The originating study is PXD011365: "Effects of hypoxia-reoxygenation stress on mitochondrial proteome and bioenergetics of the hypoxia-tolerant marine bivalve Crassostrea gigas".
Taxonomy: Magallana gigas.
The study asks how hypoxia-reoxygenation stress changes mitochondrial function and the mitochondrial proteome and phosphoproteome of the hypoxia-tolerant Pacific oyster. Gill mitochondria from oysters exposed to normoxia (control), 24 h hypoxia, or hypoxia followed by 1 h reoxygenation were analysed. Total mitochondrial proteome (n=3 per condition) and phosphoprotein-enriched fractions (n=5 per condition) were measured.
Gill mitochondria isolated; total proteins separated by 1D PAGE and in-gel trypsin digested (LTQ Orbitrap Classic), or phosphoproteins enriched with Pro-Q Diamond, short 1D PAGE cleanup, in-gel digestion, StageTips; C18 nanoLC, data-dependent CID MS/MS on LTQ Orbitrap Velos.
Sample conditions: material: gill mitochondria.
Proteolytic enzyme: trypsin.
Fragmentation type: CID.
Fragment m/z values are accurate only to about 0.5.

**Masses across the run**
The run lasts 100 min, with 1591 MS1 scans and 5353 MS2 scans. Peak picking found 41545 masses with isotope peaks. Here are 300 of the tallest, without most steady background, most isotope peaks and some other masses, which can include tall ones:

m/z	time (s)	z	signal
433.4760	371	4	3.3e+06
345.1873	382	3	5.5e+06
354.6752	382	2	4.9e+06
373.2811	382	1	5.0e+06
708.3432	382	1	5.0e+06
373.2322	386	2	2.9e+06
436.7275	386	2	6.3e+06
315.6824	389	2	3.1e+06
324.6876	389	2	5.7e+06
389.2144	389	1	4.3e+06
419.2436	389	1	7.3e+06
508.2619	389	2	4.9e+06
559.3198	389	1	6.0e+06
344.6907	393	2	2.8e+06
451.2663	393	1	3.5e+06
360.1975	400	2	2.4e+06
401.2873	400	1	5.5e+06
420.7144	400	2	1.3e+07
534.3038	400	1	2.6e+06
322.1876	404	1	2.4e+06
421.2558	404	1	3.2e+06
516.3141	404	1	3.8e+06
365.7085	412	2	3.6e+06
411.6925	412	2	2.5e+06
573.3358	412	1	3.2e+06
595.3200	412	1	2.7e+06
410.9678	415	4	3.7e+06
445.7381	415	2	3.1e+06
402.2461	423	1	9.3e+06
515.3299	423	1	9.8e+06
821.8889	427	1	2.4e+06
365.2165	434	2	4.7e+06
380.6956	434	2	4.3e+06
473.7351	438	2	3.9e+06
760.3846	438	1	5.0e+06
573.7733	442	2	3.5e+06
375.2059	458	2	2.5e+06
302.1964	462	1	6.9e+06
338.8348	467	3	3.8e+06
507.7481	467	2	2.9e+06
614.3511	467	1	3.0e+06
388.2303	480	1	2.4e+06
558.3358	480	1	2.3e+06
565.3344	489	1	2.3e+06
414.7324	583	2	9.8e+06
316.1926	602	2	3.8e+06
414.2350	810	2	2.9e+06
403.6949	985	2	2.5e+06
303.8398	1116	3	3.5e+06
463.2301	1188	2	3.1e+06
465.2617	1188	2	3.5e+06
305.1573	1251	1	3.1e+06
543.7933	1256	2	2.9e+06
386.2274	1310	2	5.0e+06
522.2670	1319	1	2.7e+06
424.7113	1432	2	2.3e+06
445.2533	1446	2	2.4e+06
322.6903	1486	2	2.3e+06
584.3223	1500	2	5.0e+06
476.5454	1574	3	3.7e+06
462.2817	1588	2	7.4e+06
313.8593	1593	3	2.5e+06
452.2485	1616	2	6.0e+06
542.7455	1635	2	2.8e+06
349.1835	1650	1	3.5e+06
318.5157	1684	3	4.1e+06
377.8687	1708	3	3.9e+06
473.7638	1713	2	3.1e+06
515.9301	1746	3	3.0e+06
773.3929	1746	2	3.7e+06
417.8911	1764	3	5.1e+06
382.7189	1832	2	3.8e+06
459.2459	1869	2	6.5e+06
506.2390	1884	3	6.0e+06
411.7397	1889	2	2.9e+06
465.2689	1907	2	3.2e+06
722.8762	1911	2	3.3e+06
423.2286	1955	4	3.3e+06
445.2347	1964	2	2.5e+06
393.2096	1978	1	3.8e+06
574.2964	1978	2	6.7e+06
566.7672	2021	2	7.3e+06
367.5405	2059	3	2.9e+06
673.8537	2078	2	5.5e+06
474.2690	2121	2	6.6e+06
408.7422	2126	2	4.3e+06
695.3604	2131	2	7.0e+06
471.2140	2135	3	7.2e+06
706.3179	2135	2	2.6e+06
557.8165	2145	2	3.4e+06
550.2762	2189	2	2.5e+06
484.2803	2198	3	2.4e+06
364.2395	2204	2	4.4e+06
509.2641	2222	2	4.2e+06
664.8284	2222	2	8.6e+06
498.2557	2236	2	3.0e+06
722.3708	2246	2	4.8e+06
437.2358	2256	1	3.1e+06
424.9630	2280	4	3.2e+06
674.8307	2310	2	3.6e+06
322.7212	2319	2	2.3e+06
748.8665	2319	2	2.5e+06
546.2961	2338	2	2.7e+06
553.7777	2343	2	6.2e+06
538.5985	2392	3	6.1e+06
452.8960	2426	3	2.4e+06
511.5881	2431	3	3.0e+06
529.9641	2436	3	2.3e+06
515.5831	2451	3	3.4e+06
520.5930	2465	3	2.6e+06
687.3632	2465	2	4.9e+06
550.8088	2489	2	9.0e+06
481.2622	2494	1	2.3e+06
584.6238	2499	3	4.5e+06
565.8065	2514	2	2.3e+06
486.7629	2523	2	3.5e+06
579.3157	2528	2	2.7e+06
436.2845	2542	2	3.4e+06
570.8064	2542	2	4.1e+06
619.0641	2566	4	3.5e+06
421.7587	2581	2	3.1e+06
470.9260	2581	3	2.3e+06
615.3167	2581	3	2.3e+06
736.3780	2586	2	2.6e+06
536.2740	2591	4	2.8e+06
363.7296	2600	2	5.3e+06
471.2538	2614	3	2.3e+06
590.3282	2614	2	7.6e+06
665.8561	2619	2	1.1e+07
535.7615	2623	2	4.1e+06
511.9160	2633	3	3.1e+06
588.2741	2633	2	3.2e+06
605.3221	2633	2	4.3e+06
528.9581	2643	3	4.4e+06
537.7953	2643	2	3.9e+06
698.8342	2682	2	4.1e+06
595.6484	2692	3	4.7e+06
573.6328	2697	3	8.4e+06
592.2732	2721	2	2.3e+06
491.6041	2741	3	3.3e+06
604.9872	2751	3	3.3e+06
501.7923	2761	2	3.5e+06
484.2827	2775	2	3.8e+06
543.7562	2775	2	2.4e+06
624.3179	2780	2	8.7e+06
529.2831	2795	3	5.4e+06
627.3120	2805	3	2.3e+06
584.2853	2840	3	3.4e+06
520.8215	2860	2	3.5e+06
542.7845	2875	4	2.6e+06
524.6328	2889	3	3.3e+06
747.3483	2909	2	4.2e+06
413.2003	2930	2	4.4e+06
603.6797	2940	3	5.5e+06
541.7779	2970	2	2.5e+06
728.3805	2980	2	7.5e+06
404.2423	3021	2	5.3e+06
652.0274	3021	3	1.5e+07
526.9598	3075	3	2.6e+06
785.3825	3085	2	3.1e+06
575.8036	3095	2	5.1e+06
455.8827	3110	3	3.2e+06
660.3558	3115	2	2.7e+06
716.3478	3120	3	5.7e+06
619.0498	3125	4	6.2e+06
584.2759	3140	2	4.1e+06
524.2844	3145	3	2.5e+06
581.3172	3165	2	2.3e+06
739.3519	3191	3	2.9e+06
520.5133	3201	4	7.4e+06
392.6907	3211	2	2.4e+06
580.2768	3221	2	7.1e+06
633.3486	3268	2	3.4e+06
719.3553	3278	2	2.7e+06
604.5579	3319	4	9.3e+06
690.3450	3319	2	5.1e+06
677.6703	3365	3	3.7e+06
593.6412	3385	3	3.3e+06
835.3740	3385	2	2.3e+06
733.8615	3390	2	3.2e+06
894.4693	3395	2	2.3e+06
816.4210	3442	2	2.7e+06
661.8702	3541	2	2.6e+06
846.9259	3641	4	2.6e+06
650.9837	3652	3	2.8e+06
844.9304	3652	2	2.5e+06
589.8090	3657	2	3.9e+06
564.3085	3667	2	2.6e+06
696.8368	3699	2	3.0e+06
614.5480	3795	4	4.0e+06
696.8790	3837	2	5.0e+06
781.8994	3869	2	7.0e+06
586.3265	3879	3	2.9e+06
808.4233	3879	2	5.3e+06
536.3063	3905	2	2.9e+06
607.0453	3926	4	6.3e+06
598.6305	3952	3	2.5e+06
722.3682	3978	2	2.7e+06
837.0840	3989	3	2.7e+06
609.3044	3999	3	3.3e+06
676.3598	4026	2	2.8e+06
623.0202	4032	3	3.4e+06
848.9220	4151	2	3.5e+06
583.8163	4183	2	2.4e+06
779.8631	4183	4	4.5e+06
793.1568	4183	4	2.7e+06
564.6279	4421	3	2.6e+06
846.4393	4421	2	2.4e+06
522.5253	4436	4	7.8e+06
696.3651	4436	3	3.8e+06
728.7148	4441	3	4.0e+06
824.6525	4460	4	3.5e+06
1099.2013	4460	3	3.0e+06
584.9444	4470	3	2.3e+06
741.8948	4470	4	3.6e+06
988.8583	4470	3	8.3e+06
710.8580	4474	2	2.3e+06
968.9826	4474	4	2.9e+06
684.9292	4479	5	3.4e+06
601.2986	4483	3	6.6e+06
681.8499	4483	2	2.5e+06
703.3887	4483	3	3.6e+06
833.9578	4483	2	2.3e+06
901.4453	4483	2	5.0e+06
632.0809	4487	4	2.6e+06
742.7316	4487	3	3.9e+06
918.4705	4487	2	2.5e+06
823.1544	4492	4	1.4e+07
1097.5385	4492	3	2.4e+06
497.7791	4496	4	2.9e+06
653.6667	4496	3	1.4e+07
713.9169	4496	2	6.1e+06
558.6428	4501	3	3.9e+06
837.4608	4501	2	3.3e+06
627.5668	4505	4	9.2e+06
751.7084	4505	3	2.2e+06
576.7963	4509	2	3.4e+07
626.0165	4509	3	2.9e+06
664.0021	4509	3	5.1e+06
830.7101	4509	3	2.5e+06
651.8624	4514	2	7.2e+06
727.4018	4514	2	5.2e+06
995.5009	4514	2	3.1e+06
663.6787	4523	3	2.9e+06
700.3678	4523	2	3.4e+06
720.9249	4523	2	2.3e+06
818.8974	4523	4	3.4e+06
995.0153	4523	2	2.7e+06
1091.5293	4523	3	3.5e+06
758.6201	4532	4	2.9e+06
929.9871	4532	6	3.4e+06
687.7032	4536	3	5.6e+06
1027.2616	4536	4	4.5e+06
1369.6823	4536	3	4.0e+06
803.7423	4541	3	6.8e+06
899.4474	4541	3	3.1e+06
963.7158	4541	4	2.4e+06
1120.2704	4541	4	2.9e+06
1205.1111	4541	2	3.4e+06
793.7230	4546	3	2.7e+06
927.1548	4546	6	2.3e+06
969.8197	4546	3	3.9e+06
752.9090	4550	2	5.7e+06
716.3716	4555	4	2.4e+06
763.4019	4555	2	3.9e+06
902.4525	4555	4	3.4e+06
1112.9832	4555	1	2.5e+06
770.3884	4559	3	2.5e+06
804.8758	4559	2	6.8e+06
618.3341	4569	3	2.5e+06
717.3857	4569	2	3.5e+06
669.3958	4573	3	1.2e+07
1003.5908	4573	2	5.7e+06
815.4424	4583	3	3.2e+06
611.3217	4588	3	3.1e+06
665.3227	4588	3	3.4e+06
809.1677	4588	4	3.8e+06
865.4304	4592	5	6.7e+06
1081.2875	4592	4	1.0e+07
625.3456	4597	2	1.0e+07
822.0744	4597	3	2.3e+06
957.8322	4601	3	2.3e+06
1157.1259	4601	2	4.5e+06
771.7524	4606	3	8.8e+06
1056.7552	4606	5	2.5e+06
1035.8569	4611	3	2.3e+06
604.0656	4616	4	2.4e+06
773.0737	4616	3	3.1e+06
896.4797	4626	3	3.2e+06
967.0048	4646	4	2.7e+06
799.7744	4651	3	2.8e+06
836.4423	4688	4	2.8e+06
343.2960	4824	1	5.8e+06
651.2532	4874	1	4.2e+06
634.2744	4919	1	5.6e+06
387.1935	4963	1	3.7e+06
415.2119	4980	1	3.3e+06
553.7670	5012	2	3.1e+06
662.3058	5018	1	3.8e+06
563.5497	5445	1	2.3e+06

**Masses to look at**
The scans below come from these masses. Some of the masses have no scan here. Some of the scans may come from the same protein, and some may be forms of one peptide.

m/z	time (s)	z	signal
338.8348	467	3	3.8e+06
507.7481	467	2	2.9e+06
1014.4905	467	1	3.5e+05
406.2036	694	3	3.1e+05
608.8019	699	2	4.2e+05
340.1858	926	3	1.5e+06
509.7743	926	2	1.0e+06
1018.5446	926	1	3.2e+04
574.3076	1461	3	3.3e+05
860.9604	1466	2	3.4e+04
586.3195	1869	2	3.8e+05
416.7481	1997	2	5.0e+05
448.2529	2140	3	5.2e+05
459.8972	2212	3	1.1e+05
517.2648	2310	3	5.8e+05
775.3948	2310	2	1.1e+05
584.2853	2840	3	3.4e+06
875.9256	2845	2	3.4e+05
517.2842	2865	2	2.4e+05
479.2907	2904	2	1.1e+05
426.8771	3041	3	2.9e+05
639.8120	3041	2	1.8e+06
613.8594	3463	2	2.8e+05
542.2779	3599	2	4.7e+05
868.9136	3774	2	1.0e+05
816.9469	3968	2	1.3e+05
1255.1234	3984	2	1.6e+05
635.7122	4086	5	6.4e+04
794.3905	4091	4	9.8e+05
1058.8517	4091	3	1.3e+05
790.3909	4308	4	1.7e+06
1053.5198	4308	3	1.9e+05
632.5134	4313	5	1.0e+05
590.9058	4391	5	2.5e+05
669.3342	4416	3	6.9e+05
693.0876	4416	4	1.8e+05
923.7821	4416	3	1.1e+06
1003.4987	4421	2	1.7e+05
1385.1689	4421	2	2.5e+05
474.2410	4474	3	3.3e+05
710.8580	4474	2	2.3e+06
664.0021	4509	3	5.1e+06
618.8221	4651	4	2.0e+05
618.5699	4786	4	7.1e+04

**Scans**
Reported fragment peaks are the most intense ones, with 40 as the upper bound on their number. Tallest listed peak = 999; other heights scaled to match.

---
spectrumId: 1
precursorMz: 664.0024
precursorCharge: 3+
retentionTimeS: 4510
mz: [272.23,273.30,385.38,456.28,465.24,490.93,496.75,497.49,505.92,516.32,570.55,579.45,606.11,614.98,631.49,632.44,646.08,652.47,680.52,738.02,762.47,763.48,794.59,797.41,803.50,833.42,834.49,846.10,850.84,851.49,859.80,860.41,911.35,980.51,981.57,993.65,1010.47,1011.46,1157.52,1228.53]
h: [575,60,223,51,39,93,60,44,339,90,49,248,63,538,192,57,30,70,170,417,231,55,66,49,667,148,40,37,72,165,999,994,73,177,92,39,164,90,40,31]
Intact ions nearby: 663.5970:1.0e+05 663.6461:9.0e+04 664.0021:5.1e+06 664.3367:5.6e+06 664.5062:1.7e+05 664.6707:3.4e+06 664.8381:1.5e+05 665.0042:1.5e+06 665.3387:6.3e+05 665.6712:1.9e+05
Fragment assignments: {"859.80": "b15^2+", "803.50": "b14^2+", "272.23": "y2", "614.98": "b11^2+", "738.02": "b13^2+", "505.92": "b9^2+", "579.45": "b10^2+", "762.47": "y6", "385.38": "y3", "631.49": "y5", "980.51": "y8", "680.52": "b12^2+", "1010.47": "b9", "833.42": "y7", "490.93": "y8^2+", "981.57": "y8 isotope", "1011.46": "b9 isotope", "516.32": "y4", "911.35": "b8", "794.59": "b14-H2O^2+", "496.75": "b9-H2O^2+", "632.44": "y5 isotope", "763.48": "y6 isotope", "456.28": "b8^2+", "797.41": "b7", "834.49": "y7 isotope", "1157.52": "b10", "1228.53": "b11"}
Possible identities: {"QLAEQNLNVFAMDMIPR": "very strong, 99%"}
From: NAD(P) transhydrogenase, mitochondrial (CGI_10012611, K1QU53, Magallana gigas)

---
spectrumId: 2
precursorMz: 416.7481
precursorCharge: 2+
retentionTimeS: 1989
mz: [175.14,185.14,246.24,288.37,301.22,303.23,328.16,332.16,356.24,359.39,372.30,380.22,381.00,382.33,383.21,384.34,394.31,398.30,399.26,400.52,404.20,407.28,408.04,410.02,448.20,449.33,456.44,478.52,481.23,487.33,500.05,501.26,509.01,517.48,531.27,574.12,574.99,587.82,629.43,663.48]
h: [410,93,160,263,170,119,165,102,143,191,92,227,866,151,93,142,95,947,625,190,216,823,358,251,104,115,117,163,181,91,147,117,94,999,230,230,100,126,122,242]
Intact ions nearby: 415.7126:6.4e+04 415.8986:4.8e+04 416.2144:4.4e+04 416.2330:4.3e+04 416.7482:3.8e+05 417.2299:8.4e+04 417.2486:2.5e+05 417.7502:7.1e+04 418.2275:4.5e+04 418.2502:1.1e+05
Fragment assignments: no ion series assigned
Possible identities: not identified

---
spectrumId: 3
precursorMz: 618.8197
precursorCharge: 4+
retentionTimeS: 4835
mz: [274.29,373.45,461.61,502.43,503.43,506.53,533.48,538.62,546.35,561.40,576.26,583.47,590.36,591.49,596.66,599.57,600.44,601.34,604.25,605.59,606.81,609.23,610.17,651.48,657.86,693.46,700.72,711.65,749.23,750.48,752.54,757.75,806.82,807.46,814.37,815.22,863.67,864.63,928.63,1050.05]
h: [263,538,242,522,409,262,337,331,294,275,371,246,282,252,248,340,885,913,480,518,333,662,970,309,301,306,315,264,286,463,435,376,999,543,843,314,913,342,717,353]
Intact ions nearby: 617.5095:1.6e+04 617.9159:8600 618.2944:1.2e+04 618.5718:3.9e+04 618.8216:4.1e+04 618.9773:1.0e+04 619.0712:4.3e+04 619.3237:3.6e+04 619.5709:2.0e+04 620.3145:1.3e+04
Fragment assignments: {"601.34": "y10^2+", "928.63": "b16^2+", "807.46": "b14^2+", "373.45": "y3", "502.43": "y4", "750.48": "b13^2+", "657.86": "b17^3+", "711.65": "y18^3+", "274.29": "y2"}
Possible identities: {"LLLSMGEKDHFN[Deamidated]INLEDEVVR": "weak, 50%", "LLLSMGEKDHFNINLEDEVVR as its M+1 isotope": "very weak, 20%", "LLLSMGEKDHFNIN[Deamidated]LEDEVVR": "very weak, 15%"}
From: NAD(P) transhydrogenase, mitochondrial (CGI_10012611, K1QU53, Magallana gigas)

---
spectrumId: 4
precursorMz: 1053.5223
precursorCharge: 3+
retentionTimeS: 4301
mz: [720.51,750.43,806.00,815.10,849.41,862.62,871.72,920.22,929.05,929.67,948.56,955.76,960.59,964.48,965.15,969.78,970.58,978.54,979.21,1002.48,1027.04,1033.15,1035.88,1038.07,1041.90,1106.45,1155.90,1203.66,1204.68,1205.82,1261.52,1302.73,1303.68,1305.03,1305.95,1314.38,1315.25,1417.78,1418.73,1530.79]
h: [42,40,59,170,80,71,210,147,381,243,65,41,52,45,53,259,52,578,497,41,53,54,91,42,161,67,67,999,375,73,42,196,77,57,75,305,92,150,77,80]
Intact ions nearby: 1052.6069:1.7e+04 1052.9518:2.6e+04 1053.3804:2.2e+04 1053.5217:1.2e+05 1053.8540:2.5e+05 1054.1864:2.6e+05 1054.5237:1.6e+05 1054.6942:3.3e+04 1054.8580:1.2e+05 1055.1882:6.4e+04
Fragment assignments: {"1203.66": "y11", "978.54": "b19^2+", "929.05": "b18^2+", "1204.68": "y11 isotope", "1314.38": "y24^2+", "969.78": "b19-H2O^2+", "871.72": "b17^2+", "1302.73": "y12", "815.10": "b16^2+", "1417.78": "y13", "920.22": "b18-H2O^2+", "849.41": "y7", "1530.79": "y14", "1418.73": "y13 isotope", "1303.68": "y12 isotope", "862.62": "b17-H2O^2+", "948.56": "y8", "806.00": "b16-H2O^2+", "1027.04": "b20^2+", "1261.52": "b13", "720.51": "y6", "750.43": "b15^2+"}
Possible identities: {"STGTGKPMEITGTHTEIDVPSAVEMITEAR": "strong, 90%"}
From: NAD(P) transhydrogenase, mitochondrial (CGI_10012611, K1QU53, Magallana gigas)

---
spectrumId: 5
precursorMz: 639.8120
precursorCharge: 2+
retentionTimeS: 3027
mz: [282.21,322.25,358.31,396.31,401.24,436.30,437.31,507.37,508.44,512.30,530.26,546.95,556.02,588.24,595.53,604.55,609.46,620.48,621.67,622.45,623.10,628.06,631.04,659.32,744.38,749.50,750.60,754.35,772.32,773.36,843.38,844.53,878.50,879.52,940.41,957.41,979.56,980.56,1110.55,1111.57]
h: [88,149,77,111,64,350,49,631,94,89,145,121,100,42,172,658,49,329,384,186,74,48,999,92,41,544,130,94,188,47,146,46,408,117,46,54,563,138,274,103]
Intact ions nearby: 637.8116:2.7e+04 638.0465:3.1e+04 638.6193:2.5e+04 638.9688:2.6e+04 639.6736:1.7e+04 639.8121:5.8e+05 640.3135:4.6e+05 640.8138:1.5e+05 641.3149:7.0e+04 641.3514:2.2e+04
Fragment assignments: {"631.04": "parent-H2O^2+", "604.55": "y10^2+", "507.37": "y4", "979.56": "y8", "749.50": "y6", "878.50": "y7", "436.30": "y3", "620.48": "y5", "1110.55": "y9", "772.32": "b7", "595.53": "y10-H2O^2+", "322.25": "y2", "843.38": "b8", "530.26": "b5", "980.56": "y8 isotope", "750.60": "y6 isotope", "546.95": "y9-H2O^2+", "879.52": "y7 isotope", "1111.57": "y9 isotope", "556.02": "y9^2+", "508.44": "y4 isotope", "754.35": "b7-H2O", "659.32": "b6", "512.30": "b5-H2O", "282.21": "b3-H2O", "401.24": "b4", "957.41": "b9", "437.31": "y3 isotope", "773.36": "b7 isotope", "940.41": "b9-NH3", "844.53": "b8 isotope", "744.38": "a7"}
Possible identities: {"APMTEEIANFR": "very strong, 99%"}
From: NAD(P) transhydrogenase, mitochondrial (CGI_10012611, K1QU53, Magallana gigas)

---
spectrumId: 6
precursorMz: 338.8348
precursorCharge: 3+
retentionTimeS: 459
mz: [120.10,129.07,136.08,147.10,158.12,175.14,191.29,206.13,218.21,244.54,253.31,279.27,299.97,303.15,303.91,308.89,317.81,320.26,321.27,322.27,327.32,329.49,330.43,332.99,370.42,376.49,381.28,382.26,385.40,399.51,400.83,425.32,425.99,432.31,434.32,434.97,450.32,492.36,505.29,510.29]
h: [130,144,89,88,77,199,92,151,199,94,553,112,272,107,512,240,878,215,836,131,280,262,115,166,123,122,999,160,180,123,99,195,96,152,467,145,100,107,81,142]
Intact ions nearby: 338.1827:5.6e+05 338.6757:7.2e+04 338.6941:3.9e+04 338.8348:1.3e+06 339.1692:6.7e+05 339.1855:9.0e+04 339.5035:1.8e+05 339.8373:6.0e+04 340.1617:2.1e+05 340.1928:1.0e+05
Fragment assignments: {"381.28": "y3", "317.81": "b5^2+", "253.31": "b4^2+", "434.32": "y7^2+", "218.21": "y2", "332.99": "parent-H2O^3+", "382.26": "y3 isotope", "434.97": "b7^2+", "510.29": "y4", "120.10": "imm(F)", "370.42": "y6^2+", "399.51": "b6^2+", "136.08": "imm(Y)", "147.10": "y1", "505.29": "b4"}
Possible identities: {"FKNDEYAK": "very strong, 99%"}
From: NAD(P) transhydrogenase, mitochondrial (CGI_10012611, K1QU53, Magallana gigas)

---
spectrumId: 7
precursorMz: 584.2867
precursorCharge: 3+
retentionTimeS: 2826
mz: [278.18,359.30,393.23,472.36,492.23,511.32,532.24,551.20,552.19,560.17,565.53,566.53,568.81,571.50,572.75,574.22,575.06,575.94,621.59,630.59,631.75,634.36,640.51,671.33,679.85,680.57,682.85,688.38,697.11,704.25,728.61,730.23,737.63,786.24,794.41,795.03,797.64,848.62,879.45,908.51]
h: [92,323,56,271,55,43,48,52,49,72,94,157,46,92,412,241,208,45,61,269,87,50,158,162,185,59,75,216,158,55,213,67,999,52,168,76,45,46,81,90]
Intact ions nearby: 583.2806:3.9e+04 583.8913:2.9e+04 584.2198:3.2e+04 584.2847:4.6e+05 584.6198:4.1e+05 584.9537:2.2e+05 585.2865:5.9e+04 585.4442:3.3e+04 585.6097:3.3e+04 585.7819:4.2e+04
Fragment assignments: {"737.63": "y13^2+", "359.30": "y3", "472.36": "y4", "630.59": "y11^2+", "688.38": "y6", "728.61": "y13-H2O^2+", "679.85": "y12^2+", "794.41": "y14^2+", "640.51": "b11^2+", "697.11": "b12^2+", "278.18": "b2", "908.51": "y8", "730.23": "b6", "393.23": "b3", "492.23": "b4", "532.24": "b9^2+", "511.32": "y9^2+"}
Possible identities: {"YNDVTHIGYTDLPSR": "very strong, 99%"}
From: NAD(P) transhydrogenase, mitochondrial (CGI_10012611, K1QU53, Magallana gigas)

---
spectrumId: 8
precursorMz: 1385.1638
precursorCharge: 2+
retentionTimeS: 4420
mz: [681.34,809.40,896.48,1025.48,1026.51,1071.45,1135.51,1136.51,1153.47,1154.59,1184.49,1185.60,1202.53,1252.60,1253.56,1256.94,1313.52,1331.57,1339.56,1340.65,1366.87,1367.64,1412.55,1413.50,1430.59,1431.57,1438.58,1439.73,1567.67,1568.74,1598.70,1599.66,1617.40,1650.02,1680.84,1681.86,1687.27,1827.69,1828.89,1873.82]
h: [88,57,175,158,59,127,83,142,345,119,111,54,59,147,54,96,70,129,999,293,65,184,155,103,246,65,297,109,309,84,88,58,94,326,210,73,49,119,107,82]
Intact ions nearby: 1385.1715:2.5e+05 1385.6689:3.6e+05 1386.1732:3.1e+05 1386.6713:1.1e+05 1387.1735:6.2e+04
Fragment assignments: {"1339.56": "y14", "1153.47": "y12", "1567.67": "y16", "1438.58": "y15", "1340.65": "y14 isotope", "1430.59": "b13", "1680.84": "y17", "896.48": "y10", "1025.48": "y11", "1412.55": "b13-H2O", "1252.60": "y13", "1136.51": "y12-NH3", "1331.57": "b12", "1071.45": "b10-H2O", "1827.69": "y18", "1154.59": "y12 isotope", "1184.49": "b11-H2O", "1439.73": "y15 isotope", "1828.89": "y18 isotope", "1413.50": "b13-H2O isotope", "1256.94": "y25^2+", "681.34": "y7", "1598.70": "b15-H2O", "1568.74": "y16 isotope", "1135.51": "y23^2+ or y12-H2O", "1873.82": "b17", "1681.86": "y17 isotope", "1313.52": "b12-H2O", "1431.57": "b13 isotope", "1026.51": "y11 isotope", "1202.53": "b11", "809.40": "y9", "1253.56": "y13 isotope"}
Possible identities: {"EQIESLGGQFLEVSVQESGAGEGGYAK": "very strong, 99%"}
From: NAD(P) transhydrogenase, mitochondrial (CGI_10012611, K1QU53, Magallana gigas)

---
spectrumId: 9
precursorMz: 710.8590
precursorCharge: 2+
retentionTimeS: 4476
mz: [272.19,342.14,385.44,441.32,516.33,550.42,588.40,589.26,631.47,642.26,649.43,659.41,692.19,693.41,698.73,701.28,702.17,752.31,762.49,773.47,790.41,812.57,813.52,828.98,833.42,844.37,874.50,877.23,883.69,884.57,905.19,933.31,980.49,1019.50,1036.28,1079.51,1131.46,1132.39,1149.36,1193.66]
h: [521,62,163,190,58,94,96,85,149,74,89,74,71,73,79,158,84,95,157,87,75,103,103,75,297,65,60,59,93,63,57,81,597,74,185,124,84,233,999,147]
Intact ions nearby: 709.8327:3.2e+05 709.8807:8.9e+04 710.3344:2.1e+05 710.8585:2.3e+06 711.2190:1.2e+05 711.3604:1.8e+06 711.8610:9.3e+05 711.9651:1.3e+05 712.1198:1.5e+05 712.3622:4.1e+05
Against scan 1, the neutral mass is about 569.28 Da lighter. Recurring here: that scan's y2, y3, y4, y5, y6, y7 and y8. Shifted by that mass: scan 1's b8 to 342.14 (b3 here), b9 to 441.32 (b4 here), b10 to 588.40 (b5 here), b11 to 659.41 (b6 here).
Fragment assignments: {"1149.36": "b10", "980.49": "y8", "272.19": "y2", "833.42": "y7", "441.32": "b4", "1036.28": "b9", "385.44": "y3", "762.49": "y6", "631.47": "y5", "1193.66": "y10", "1079.51": "y9", "588.40": "b5", "773.47": "b7-NH3", "1131.46": "b10-H2O", "790.41": "b7", "1019.50": "b9-NH3", "642.26": "b6-NH3", "659.41": "b6", "342.14": "b3", "516.33": "y4"}
Possible identities: {"NLNVFAMDMIPR": "very strong, 99%"}
From: NAD(P) transhydrogenase, mitochondrial (CGI_10012611, K1QU53, Magallana gigas)

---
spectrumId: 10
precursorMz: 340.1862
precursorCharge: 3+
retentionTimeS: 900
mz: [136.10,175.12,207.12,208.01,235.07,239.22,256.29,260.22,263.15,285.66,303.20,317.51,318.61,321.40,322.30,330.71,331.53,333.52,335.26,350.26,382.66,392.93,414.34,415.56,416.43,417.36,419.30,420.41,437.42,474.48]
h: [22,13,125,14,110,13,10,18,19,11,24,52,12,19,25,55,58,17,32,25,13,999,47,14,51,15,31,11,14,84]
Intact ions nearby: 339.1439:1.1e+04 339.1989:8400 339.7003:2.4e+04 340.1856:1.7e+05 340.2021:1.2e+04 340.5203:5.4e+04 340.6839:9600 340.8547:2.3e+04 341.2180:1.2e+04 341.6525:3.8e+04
Fragment assignments: {"392.93": "y7^2+", "207.12": "a2", "235.07": "b2", "474.48": "y8^2+", "414.34": "y4", "335.26": "y6^2+", "350.26": "b3", "322.30": "a3", "303.20": "b5^2+", "136.10": "imm(Y)"}
Possible identities: {"AYDVRPAAR": "very strong, 99%"}
From: NAD(P) transhydrogenase, mitochondrial (CGI_10012611, K1QU53, Magallana gigas)

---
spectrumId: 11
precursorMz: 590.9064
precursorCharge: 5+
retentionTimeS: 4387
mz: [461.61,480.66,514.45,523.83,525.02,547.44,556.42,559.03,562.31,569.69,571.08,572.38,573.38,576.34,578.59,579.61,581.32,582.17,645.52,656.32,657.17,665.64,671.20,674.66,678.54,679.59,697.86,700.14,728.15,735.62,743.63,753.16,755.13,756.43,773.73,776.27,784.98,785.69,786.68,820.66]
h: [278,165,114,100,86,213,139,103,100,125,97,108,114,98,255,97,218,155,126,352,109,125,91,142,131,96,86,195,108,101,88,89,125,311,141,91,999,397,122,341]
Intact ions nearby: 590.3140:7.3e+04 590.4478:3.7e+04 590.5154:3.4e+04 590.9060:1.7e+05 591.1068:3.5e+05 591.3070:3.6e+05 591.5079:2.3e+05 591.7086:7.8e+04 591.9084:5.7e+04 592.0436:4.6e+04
Fragment assignments: {"784.98": "y14^2+", "656.32": "b13^2+", "820.66": "y15^2+", "756.43": "y13^2+", "556.42": "b11^2+"}
Possible identities: {"MKPGSVIVDLAAEAGGNFETTRPGELYK": "weak, 60%"}
From: NAD(P) transhydrogenase, mitochondrial (CGI_10012611, K1QU53, Magallana gigas), if the peptide is right

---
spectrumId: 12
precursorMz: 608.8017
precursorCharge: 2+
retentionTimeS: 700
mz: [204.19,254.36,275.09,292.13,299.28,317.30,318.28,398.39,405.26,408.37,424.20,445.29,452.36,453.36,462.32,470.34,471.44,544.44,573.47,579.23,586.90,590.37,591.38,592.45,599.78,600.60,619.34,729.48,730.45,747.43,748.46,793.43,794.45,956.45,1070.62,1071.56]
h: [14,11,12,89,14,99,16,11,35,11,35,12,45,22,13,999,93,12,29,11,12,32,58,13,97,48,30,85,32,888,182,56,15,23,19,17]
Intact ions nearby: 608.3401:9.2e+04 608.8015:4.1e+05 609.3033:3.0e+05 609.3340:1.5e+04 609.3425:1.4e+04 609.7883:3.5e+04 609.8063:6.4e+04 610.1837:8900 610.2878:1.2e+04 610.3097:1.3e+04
Fragment assignments: {"470.34": "b4", "747.43": "y6", "748.46": "y6 isotope", "599.78": "parent-H2O^2+", "471.44": "b4 isotope", "729.48": "y6-H2O", "793.43": "b7", "452.36": "b4-H2O", "424.20": "y3", "956.45": "b8", "794.45": "b7 isotope"}
Possible identities: {"RPTDPPEYNK": "very strong, 99%"}
From: NAD(P) transhydrogenase, mitochondrial (CGI_10012611, K1QU53, Magallana gigas)

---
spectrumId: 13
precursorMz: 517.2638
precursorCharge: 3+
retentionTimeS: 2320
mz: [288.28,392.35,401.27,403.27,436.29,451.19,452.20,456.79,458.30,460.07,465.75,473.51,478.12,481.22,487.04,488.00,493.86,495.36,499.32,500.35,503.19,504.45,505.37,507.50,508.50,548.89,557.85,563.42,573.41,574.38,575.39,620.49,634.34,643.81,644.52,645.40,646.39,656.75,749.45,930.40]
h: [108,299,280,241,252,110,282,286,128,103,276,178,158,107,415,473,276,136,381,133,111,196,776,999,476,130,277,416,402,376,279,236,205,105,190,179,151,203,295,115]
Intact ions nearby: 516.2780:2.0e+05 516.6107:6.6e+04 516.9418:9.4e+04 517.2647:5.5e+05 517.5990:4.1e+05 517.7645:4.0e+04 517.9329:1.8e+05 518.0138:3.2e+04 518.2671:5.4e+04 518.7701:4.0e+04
Relative to scan 5, this peptide measures about 271.16 Da heavier. Recurring here: scan 5's y3, y4, y5 and y6. Moved by the same mass: scan 5's b6 to 930.40 (b8 here).
Fragment assignments: {"507.50": "y4", "392.35": "b7-H2O^2+", "749.45": "y6", "456.79": "b8-H2O^2+", "401.27": "b7^2+", "557.85": "b10^2+", "465.75": "b8^2+", "436.29": "y3", "620.49": "y5", "548.89": "b10-H2O^2+", "930.40": "b8"}
Possible identities: {"VRAPM[Oxidation]TEEIANFR": "strong, 90%"}
From: NAD(P) transhydrogenase, mitochondrial (CGI_10012611, K1QU53, Magallana gigas)

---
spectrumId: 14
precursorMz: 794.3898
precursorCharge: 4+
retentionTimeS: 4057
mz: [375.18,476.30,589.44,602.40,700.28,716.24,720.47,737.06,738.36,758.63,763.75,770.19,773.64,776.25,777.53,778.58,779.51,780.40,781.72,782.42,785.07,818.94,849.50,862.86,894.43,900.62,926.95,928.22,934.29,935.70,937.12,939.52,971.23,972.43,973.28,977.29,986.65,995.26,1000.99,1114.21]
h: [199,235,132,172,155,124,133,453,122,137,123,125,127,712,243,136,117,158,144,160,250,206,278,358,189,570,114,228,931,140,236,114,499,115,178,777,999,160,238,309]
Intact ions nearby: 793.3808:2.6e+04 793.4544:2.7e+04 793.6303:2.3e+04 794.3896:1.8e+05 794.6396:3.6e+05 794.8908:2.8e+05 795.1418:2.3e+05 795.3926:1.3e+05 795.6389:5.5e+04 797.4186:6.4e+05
Relative to scan 4, this peptide measures about 15.99 Da heavier. Shared peaks include scan 4's y6 and y7. Moved by the same mass, divided by the ion's charge: scan 4's b15^2+ to 758.63, b18^2+ to 937.12, b19^2+ to 986.65.
Fragment assignments: {"986.65": "b19^2+", "934.29": "b27^3+", "977.29": "y27^3+ or b28^3+", "776.25": "b8 or b23^3+", "900.62": "b26^3+", "862.86": "b25^3+", "1114.21": "b22^2+", "849.50": "y7", "1000.99": "b29^3+", "937.12": "b18^2+", "476.30": "y4", "375.18": "y3", "602.40": "y11^2+", "758.63": "b15^2+", "720.47": "y6", "589.44": "y5"}
Possible identities: {"STGTGKPM[Oxidation]EITGTHTEIDVPSAVEMITEAR": "strong, 90%"}
From: NAD(P) transhydrogenase, mitochondrial (CGI_10012611, K1QU53, Magallana gigas)

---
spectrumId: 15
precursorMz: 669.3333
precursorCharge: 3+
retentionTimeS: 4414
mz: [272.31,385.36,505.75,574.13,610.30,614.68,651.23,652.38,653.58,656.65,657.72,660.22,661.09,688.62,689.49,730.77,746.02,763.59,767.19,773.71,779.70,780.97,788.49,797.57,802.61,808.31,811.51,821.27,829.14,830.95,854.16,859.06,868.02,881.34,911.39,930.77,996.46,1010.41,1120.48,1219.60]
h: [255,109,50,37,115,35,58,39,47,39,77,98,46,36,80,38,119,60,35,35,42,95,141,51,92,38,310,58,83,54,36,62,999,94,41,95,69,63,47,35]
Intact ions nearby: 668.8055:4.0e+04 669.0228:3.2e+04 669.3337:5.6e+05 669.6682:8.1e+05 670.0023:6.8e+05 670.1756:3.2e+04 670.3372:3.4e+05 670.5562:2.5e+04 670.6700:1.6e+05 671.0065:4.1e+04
Against scan 1, the neutral mass is about 15.99 Da heavier. The peaks in common include that scan's b7, b8, y2 and y3. Moved by the same mass, divided by the ion's charge: scan 1's b12^2+ to 688.62, b13^2+ to 746.02, b14^2+ to 811.51, b15^2+ to 868.02, y8 to 996.46.
Fragment assignments: {"868.02": "b15^2+", "811.51": "b14^2+", "272.31": "y2", "746.02": "b13^2+", "385.36": "y3", "930.77": "y16-H2O^2+", "802.61": "b14-H2O^2+", "996.46": "y8", "859.06": "b15-H2O^2+", "797.57": "b7", "911.39": "b8", "688.62": "b12^2+"}
Possible identities: {"QLAEQNLNVFAM[Oxidation]DMIPR": "strong, 85%", "QLAEQNLNVFAMDM[Oxidation]IPR": "very weak, 5%"}
Same sequence; the site is what is uncertain.
From: NAD(P) transhydrogenase, mitochondrial (CGI_10012611, K1QU53, Magallana gigas)

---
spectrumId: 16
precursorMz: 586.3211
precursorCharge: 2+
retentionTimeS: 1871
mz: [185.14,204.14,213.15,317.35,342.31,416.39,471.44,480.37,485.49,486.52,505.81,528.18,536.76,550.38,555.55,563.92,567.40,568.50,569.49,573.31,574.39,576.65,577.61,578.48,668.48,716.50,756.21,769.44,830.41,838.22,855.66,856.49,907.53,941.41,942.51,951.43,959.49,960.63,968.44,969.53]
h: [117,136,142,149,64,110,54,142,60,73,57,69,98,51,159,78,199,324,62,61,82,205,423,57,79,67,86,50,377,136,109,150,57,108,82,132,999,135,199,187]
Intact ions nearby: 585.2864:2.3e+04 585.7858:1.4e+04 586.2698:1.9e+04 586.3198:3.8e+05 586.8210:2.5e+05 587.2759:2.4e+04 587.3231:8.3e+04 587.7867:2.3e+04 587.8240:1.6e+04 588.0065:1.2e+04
Fragment assignments: {"959.49": "y9", "577.61": "parent-H2O^2+", "830.41": "y8", "968.44": "b9", "567.40": "b5-NH3", "317.35": "y3", "213.15": "b2", "480.37": "y9^2+", "204.14": "y2", "960.63": "y9 isotope", "951.43": "b9-NH3", "185.14": "a2", "416.39": "y4", "855.66": "b8", "941.41": "y9-H2O", "536.76": "y10^2+", "756.21": "b7", "942.51": "y9-H2O isotope", "716.50": "y7", "342.31": "b3", "471.44": "y9-H2O^2+"}
Possible identities: {"VIENQGDVLGK": "very strong, 99%"}
From: EF-hand calcium-binding domain-containing protein 6 (CGI_10017631, K1R9E2, Magallana gigas)

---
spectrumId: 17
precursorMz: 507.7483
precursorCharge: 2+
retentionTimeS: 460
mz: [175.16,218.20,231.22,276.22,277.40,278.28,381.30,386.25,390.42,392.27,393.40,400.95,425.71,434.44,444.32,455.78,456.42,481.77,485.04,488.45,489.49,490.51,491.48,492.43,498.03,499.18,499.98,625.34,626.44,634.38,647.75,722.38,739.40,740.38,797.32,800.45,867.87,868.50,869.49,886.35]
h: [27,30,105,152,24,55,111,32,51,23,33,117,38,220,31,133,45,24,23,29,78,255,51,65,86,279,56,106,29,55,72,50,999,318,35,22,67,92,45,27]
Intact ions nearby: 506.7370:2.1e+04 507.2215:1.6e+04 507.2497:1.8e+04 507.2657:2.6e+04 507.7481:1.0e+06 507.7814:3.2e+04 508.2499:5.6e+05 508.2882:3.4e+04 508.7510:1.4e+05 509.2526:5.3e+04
The same neutral mass as scan 6, in a different charge state and at about the same time. The peaks in common include scan 6's y2, y3 and y7^2+.
Fragment assignments: {"739.40": "y6", "740.38": "y6 isotope", "434.44": "y7^2+", "276.22": "b2", "381.30": "y3", "625.34": "y5", "868.50": "b7", "634.38": "b5", "722.38": "y6-NH3", "869.49": "b7 isotope", "797.32": "b6", "218.20": "y2", "626.44": "y5 isotope"}
Possible identities: {"FKNDEYAK": "very strong, 98%"}
From: NAD(P) transhydrogenase, mitochondrial (CGI_10012611, K1QU53, Magallana gigas)

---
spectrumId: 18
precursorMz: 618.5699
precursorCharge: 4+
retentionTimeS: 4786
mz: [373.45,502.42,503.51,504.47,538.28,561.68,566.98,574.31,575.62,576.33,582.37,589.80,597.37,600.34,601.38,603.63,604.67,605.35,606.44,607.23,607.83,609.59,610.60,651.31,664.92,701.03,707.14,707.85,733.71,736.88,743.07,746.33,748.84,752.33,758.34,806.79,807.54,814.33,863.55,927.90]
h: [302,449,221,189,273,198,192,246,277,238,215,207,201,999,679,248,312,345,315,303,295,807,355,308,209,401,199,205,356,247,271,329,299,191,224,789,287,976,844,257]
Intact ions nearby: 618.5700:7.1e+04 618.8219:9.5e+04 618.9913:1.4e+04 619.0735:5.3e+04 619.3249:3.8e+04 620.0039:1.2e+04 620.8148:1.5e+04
Fragment assignments: {"863.55": "b15^2+", "502.42": "y4", "733.71": "b19^3+", "746.33": "y6", "373.45": "y3", "743.07": "y12^2+", "576.33": "b15^3+", "597.37": "b6-H2O"}
Possible identities: {"LLLSMGEKDHFNINLEDEVVR": "very strong, 99%"}
From: NAD(P) transhydrogenase, mitochondrial (CGI_10012611, K1QU53, Magallana gigas)

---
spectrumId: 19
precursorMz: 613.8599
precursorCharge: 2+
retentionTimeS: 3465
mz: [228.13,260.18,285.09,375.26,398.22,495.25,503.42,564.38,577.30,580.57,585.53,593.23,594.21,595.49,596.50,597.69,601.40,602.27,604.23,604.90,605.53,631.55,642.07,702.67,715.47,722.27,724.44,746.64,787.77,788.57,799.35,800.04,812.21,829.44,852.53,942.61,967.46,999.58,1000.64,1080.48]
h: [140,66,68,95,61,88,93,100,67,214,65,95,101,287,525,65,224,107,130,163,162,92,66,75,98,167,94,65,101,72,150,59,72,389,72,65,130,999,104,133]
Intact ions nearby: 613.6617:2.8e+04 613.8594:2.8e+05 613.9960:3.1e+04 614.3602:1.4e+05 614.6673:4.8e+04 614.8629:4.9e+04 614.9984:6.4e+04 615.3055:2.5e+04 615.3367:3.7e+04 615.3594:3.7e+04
Fragment assignments: {"999.58": "y9", "829.44": "y7", "604.90": "parent-H2O^2+", "228.13": "b2", "1080.48": "b10", "967.46": "b9", "1000.64": "y9 isotope", "564.38": "y10^2+", "715.47": "y6", "375.26": "y3", "724.44": "b7", "503.42": "y4", "495.25": "b5-NH3", "852.53": "b8", "285.09": "b3", "260.18": "y2", "942.61": "y8", "398.22": "b4"}
Possible identities: {"VQGINVLQDLK": "very strong, 99%"}
From: Calponin-homology (CH) domain-containing protein (A0A8W8J0D5, Magallana gigas)

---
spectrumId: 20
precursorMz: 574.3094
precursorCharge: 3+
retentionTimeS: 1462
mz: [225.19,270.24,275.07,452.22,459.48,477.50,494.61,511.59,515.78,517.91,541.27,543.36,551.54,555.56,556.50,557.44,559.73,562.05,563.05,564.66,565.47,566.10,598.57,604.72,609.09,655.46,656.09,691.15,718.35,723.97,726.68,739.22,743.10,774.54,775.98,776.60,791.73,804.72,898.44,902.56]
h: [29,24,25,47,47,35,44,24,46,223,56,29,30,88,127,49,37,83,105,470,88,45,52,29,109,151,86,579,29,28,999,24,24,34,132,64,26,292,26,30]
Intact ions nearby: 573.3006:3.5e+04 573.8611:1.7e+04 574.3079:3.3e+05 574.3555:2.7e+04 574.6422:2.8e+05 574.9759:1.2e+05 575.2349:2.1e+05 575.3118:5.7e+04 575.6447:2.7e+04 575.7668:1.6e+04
Fragment assignments: {"726.68": "y14^2+", "691.15": "y13^2+", "804.72": "y16^2+", "517.91": "y15^3+", "655.46": "y12^2+", "775.98": "y15^2+", "541.27": "y10^2+", "598.57": "y11^2+", "477.50": "y9^2+", "723.97": "b14^2+", "270.24": "b3"}
Possible identities: {"LGVAANNQNRPPVDGAK": "very strong, 99%"}
From: EF-hand calcium-binding domain-containing protein 6 (CGI_10017631, K1R9E2, Magallana gigas)

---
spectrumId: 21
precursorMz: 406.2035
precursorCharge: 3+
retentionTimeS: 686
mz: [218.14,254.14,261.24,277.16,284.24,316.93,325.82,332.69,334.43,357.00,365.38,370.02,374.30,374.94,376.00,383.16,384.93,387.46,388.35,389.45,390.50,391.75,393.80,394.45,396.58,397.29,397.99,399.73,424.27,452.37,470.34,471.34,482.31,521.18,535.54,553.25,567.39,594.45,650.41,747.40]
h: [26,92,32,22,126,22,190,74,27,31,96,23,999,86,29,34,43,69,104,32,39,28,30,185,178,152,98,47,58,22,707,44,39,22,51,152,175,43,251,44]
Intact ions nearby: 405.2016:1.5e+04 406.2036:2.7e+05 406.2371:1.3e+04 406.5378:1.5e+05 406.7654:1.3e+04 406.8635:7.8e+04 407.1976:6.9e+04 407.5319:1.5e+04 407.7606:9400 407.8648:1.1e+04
Same neutral mass as scan 12, in a different charge state and at about the same time. Recurring here: scan 12's b4, y3 and y6.
Fragment assignments: {"374.30": "y6^2+", "470.34": "b4", "650.41": "y5", "325.82": "y5^2+", "567.39": "b5", "553.25": "y4", "397.29": "b7^2+", "284.24": "b5^2+", "388.35": "b7-H2O^2+", "365.38": "y6-H2O^2+", "254.14": "b2", "332.69": "b6^2+", "424.27": "y3", "747.40": "y6", "471.34": "b4 isotope", "482.31": "y8^2+", "261.24": "y2"}
Possible identities: {"RPTDPPEYNK": "very strong, 99%"}
From: NAD(P) transhydrogenase, mitochondrial (CGI_10012611, K1QU53, Magallana gigas)

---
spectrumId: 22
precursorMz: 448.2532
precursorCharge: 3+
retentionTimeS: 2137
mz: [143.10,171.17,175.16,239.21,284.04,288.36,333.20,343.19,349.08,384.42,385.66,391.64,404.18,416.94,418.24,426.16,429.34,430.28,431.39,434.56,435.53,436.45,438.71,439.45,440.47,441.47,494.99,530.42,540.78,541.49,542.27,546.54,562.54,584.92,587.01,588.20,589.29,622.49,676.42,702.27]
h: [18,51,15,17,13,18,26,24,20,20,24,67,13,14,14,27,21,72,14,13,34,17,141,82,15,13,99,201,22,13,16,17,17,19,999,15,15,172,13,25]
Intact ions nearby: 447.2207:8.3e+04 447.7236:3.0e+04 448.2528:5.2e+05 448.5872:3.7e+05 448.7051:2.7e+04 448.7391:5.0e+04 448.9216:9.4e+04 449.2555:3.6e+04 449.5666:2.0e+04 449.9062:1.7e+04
Fragment assignments: no ion series assigned
Possible identities: unidentified

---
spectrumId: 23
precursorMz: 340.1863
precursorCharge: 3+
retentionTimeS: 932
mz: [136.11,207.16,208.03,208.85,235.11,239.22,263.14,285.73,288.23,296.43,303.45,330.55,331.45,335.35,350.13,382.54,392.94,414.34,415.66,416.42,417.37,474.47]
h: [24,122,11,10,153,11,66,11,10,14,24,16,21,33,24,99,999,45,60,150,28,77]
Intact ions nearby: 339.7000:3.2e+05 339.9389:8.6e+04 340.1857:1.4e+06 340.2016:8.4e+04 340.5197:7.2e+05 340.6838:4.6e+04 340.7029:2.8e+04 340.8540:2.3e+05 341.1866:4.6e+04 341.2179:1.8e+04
The same precursor as scan 10. Recurring here: that scan's b2, b3, b5^2+, y4, y6^2+, y7^2+ and y8^2+.
Fragment assignments: {"392.94": "y7^2+", "235.11": "b2", "207.16": "a2", "474.47": "y8^2+", "414.34": "y4", "335.35": "y6^2+", "303.45": "b5^2+", "136.11": "imm(Y)", "350.13": "b3"}
Possible identities: {"AYDVRPAAR": "very strong, 99%"}
From: NAD(P) transhydrogenase, mitochondrial (CGI_10012611, K1QU53, Magallana gigas)

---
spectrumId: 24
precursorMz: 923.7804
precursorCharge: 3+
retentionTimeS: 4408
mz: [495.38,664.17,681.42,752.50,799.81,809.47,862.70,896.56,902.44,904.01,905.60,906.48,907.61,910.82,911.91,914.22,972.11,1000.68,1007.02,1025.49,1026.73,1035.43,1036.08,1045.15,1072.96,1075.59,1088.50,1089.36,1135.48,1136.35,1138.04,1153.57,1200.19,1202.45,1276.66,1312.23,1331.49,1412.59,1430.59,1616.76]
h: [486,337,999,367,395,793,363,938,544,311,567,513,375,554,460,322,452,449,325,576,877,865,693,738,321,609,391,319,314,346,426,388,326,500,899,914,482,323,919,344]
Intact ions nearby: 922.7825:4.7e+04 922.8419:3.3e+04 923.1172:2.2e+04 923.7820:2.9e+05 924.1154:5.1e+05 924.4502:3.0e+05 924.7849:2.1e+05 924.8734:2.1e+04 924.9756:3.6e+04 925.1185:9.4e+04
Same neutral mass as scan 8, in a different charge state and at about the same time. Recurring here: scan 8's b13, y7, y9, y10, y11 and y12.
Fragment assignments: {"681.42": "y7", "896.56": "y10", "1430.59": "b13", "1312.23": "b26^2+", "1276.66": "b25^2+", "1035.43": "y21^2+", "809.47": "y9", "1045.15": "b20^2+", "1025.49": "y11", "495.38": "y5", "972.11": "b18-H2O^2+", "1000.68": "b19-H2O^2+", "1138.04": "b22^2+", "1153.57": "y12", "752.50": "y8", "1616.76": "b15", "1200.19": "y24^2+", "1007.02": "y20^2+", "1135.48": "y23^2+"}
Possible identities: {"EQIESLGGQFLEVSVQESGAGEGGYAK": "very strong, 99%"}
From: NAD(P) transhydrogenase, mitochondrial (CGI_10012611, K1QU53, Magallana gigas)

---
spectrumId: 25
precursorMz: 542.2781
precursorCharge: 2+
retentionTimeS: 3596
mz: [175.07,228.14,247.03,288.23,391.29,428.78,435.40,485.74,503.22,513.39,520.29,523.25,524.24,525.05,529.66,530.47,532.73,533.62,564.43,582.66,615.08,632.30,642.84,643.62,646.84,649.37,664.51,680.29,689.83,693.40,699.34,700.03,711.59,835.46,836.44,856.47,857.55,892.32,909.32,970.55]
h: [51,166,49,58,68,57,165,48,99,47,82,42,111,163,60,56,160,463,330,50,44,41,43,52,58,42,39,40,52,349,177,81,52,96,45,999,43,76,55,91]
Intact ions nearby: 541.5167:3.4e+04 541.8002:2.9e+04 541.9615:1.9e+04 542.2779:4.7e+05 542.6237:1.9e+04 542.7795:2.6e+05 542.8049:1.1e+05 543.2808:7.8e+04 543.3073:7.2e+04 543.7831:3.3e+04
Fragment assignments: {"856.47": "y6", "533.62": "parent-H2O^2+", "693.40": "y5", "564.43": "y4", "228.14": "b2", "435.40": "y3", "503.22": "b4-NH3", "970.55": "y7", "520.29": "b4", "391.29": "b3", "288.23": "y2", "428.78": "y6^2+", "175.07": "y1", "485.74": "y7^2+", "857.55": "y6 isotope", "649.37": "b5", "632.30": "b5-NH3"}
Possible identities: {"LNYEEFLR": "very strong, 99%"}
From: EF-hand calcium-binding domain-containing protein 6 (CGI_10017631, K1R9E2, Magallana gigas)

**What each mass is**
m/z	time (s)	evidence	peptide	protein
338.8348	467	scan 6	FKNDEYAK	NAD(P) transhydrogenase, mitochondrial (K1QU53)
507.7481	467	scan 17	FKNDEYAK	NAD(P) transhydrogenase, mitochondrial (K1QU53)
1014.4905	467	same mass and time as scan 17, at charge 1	FKNDEYAK	NAD(P) transhydrogenase, mitochondrial (K1QU53)
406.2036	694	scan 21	RPTDPPEYNK	NAD(P) transhydrogenase, mitochondrial (K1QU53)
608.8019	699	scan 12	RPTDPPEYNK	NAD(P) transhydrogenase, mitochondrial (K1QU53)
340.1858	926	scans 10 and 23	AYDVRPAAR	NAD(P) transhydrogenase, mitochondrial (K1QU53)
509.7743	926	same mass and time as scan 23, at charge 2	AYDVRPAAR	NAD(P) transhydrogenase, mitochondrial (K1QU53)
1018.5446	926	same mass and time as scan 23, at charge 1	AYDVRPAAR	NAD(P) transhydrogenase, mitochondrial (K1QU53)
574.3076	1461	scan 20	LGVAANNQNRPPVDGAK	EF-hand calcium-binding domain-containing protein 6 (K1R9E2)
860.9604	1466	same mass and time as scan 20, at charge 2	LGVAANNQNRPPVDGAK	EF-hand calcium-binding domain-containing protein 6 (K1R9E2)
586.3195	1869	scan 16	VIENQGDVLGK	EF-hand calcium-binding domain-containing protein 6 (K1R9E2)
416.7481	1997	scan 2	no label	-
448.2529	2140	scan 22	no label	-
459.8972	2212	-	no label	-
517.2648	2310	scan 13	VRAPM[Oxidation]TEEIANFR	NAD(P) transhydrogenase, mitochondrial (K1QU53)
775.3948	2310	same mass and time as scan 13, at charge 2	VRAPM[Oxidation]TEEIANFR	NAD(P) transhydrogenase, mitochondrial (K1QU53)
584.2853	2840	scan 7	YNDVTHIGYTDLPSR	NAD(P) transhydrogenase, mitochondrial (K1QU53)
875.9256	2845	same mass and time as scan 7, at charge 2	YNDVTHIGYTDLPSR	NAD(P) transhydrogenase, mitochondrial (K1QU53)
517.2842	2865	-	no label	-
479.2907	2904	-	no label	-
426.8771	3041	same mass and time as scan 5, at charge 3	APMTEEIANFR	NAD(P) transhydrogenase, mitochondrial (K1QU53)
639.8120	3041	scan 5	APMTEEIANFR	NAD(P) transhydrogenase, mitochondrial (K1QU53)
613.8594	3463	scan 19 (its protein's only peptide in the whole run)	VQGINVLQDLK	Calponin-homology (CH) domain-containing protein (A0A8W8J0D5) (rests on one peptide)
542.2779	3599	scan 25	LNYEEFLR	EF-hand calcium-binding domain-containing protein 6 (K1R9E2)
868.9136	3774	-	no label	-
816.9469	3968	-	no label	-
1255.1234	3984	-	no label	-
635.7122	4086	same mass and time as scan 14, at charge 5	STGTGKPM[Oxidation]EITGTHTEIDVPSAVEMITEAR	NAD(P) transhydrogenase, mitochondrial (K1QU53)
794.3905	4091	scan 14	STGTGKPM[Oxidation]EITGTHTEIDVPSAVEMITEAR	NAD(P) transhydrogenase, mitochondrial (K1QU53)
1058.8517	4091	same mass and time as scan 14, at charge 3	STGTGKPM[Oxidation]EITGTHTEIDVPSAVEMITEAR	NAD(P) transhydrogenase, mitochondrial (K1QU53)
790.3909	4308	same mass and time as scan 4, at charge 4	STGTGKPMEITGTHTEIDVPSAVEMITEAR	NAD(P) transhydrogenase, mitochondrial (K1QU53)
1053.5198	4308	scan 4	STGTGKPMEITGTHTEIDVPSAVEMITEAR	NAD(P) transhydrogenase, mitochondrial (K1QU53)
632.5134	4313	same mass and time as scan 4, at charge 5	STGTGKPMEITGTHTEIDVPSAVEMITEAR	NAD(P) transhydrogenase, mitochondrial (K1QU53)
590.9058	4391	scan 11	MKPGSVIVDLAAEAGGNFETTRPGELYK (uncertain)	NAD(P) transhydrogenase, mitochondrial (K1QU53), if the peptide is right
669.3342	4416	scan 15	QLAEQNLNVFAM[Oxidation]DMIPR (site uncertain)	NAD(P) transhydrogenase, mitochondrial (K1QU53)
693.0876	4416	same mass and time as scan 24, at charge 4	EQIESLGGQFLEVSVQESGAGEGGYAK	NAD(P) transhydrogenase, mitochondrial (K1QU53)
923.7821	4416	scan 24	EQIESLGGQFLEVSVQESGAGEGGYAK	NAD(P) transhydrogenase, mitochondrial (K1QU53)
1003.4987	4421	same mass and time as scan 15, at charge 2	QLAEQNLNVFAM[Oxidation]DMIPR (site uncertain)	NAD(P) transhydrogenase, mitochondrial (K1QU53)
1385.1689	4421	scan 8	EQIESLGGQFLEVSVQESGAGEGGYAK	NAD(P) transhydrogenase, mitochondrial (K1QU53)
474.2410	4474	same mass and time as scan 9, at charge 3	NLNVFAMDMIPR	NAD(P) transhydrogenase, mitochondrial (K1QU53)
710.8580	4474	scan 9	NLNVFAMDMIPR	NAD(P) transhydrogenase, mitochondrial (K1QU53)
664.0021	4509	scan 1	QLAEQNLNVFAMDMIPR	NAD(P) transhydrogenase, mitochondrial (K1QU53)
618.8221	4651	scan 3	LLLSMGEKDHFN[Deamidated]INLEDEVVR (modification uncertain)	NAD(P) transhydrogenase, mitochondrial (K1QU53)
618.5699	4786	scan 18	LLLSMGEKDHFNINLEDEVVR	NAD(P) transhydrogenase, mitochondrial (K1QU53)

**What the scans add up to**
- Scans 1, 3, 4, 5, 6, 7, 8, 9, 10, 12, 13, 14, 15, 17, 18, 21, 23 and 24: 11 peptides of NAD(P) transhydrogenase, mitochondrial (CGI_10012611, K1QU53, Magallana gigas). These scans cover residues 97-104, 124-136, 156-172, 445-480, 558-572, 588-608, 767-776 and 1078-1107 of its 1269 residues. Scan 11 may belong here too.
- Scans 16, 20 and 25: 3 peptides of EF-hand calcium-binding domain-containing protein 6 (CGI_10017631, K1R9E2, Magallana gigas). These scans cover residues 486-502, 1297-1304 and 1341-1351 of its 1783 residues.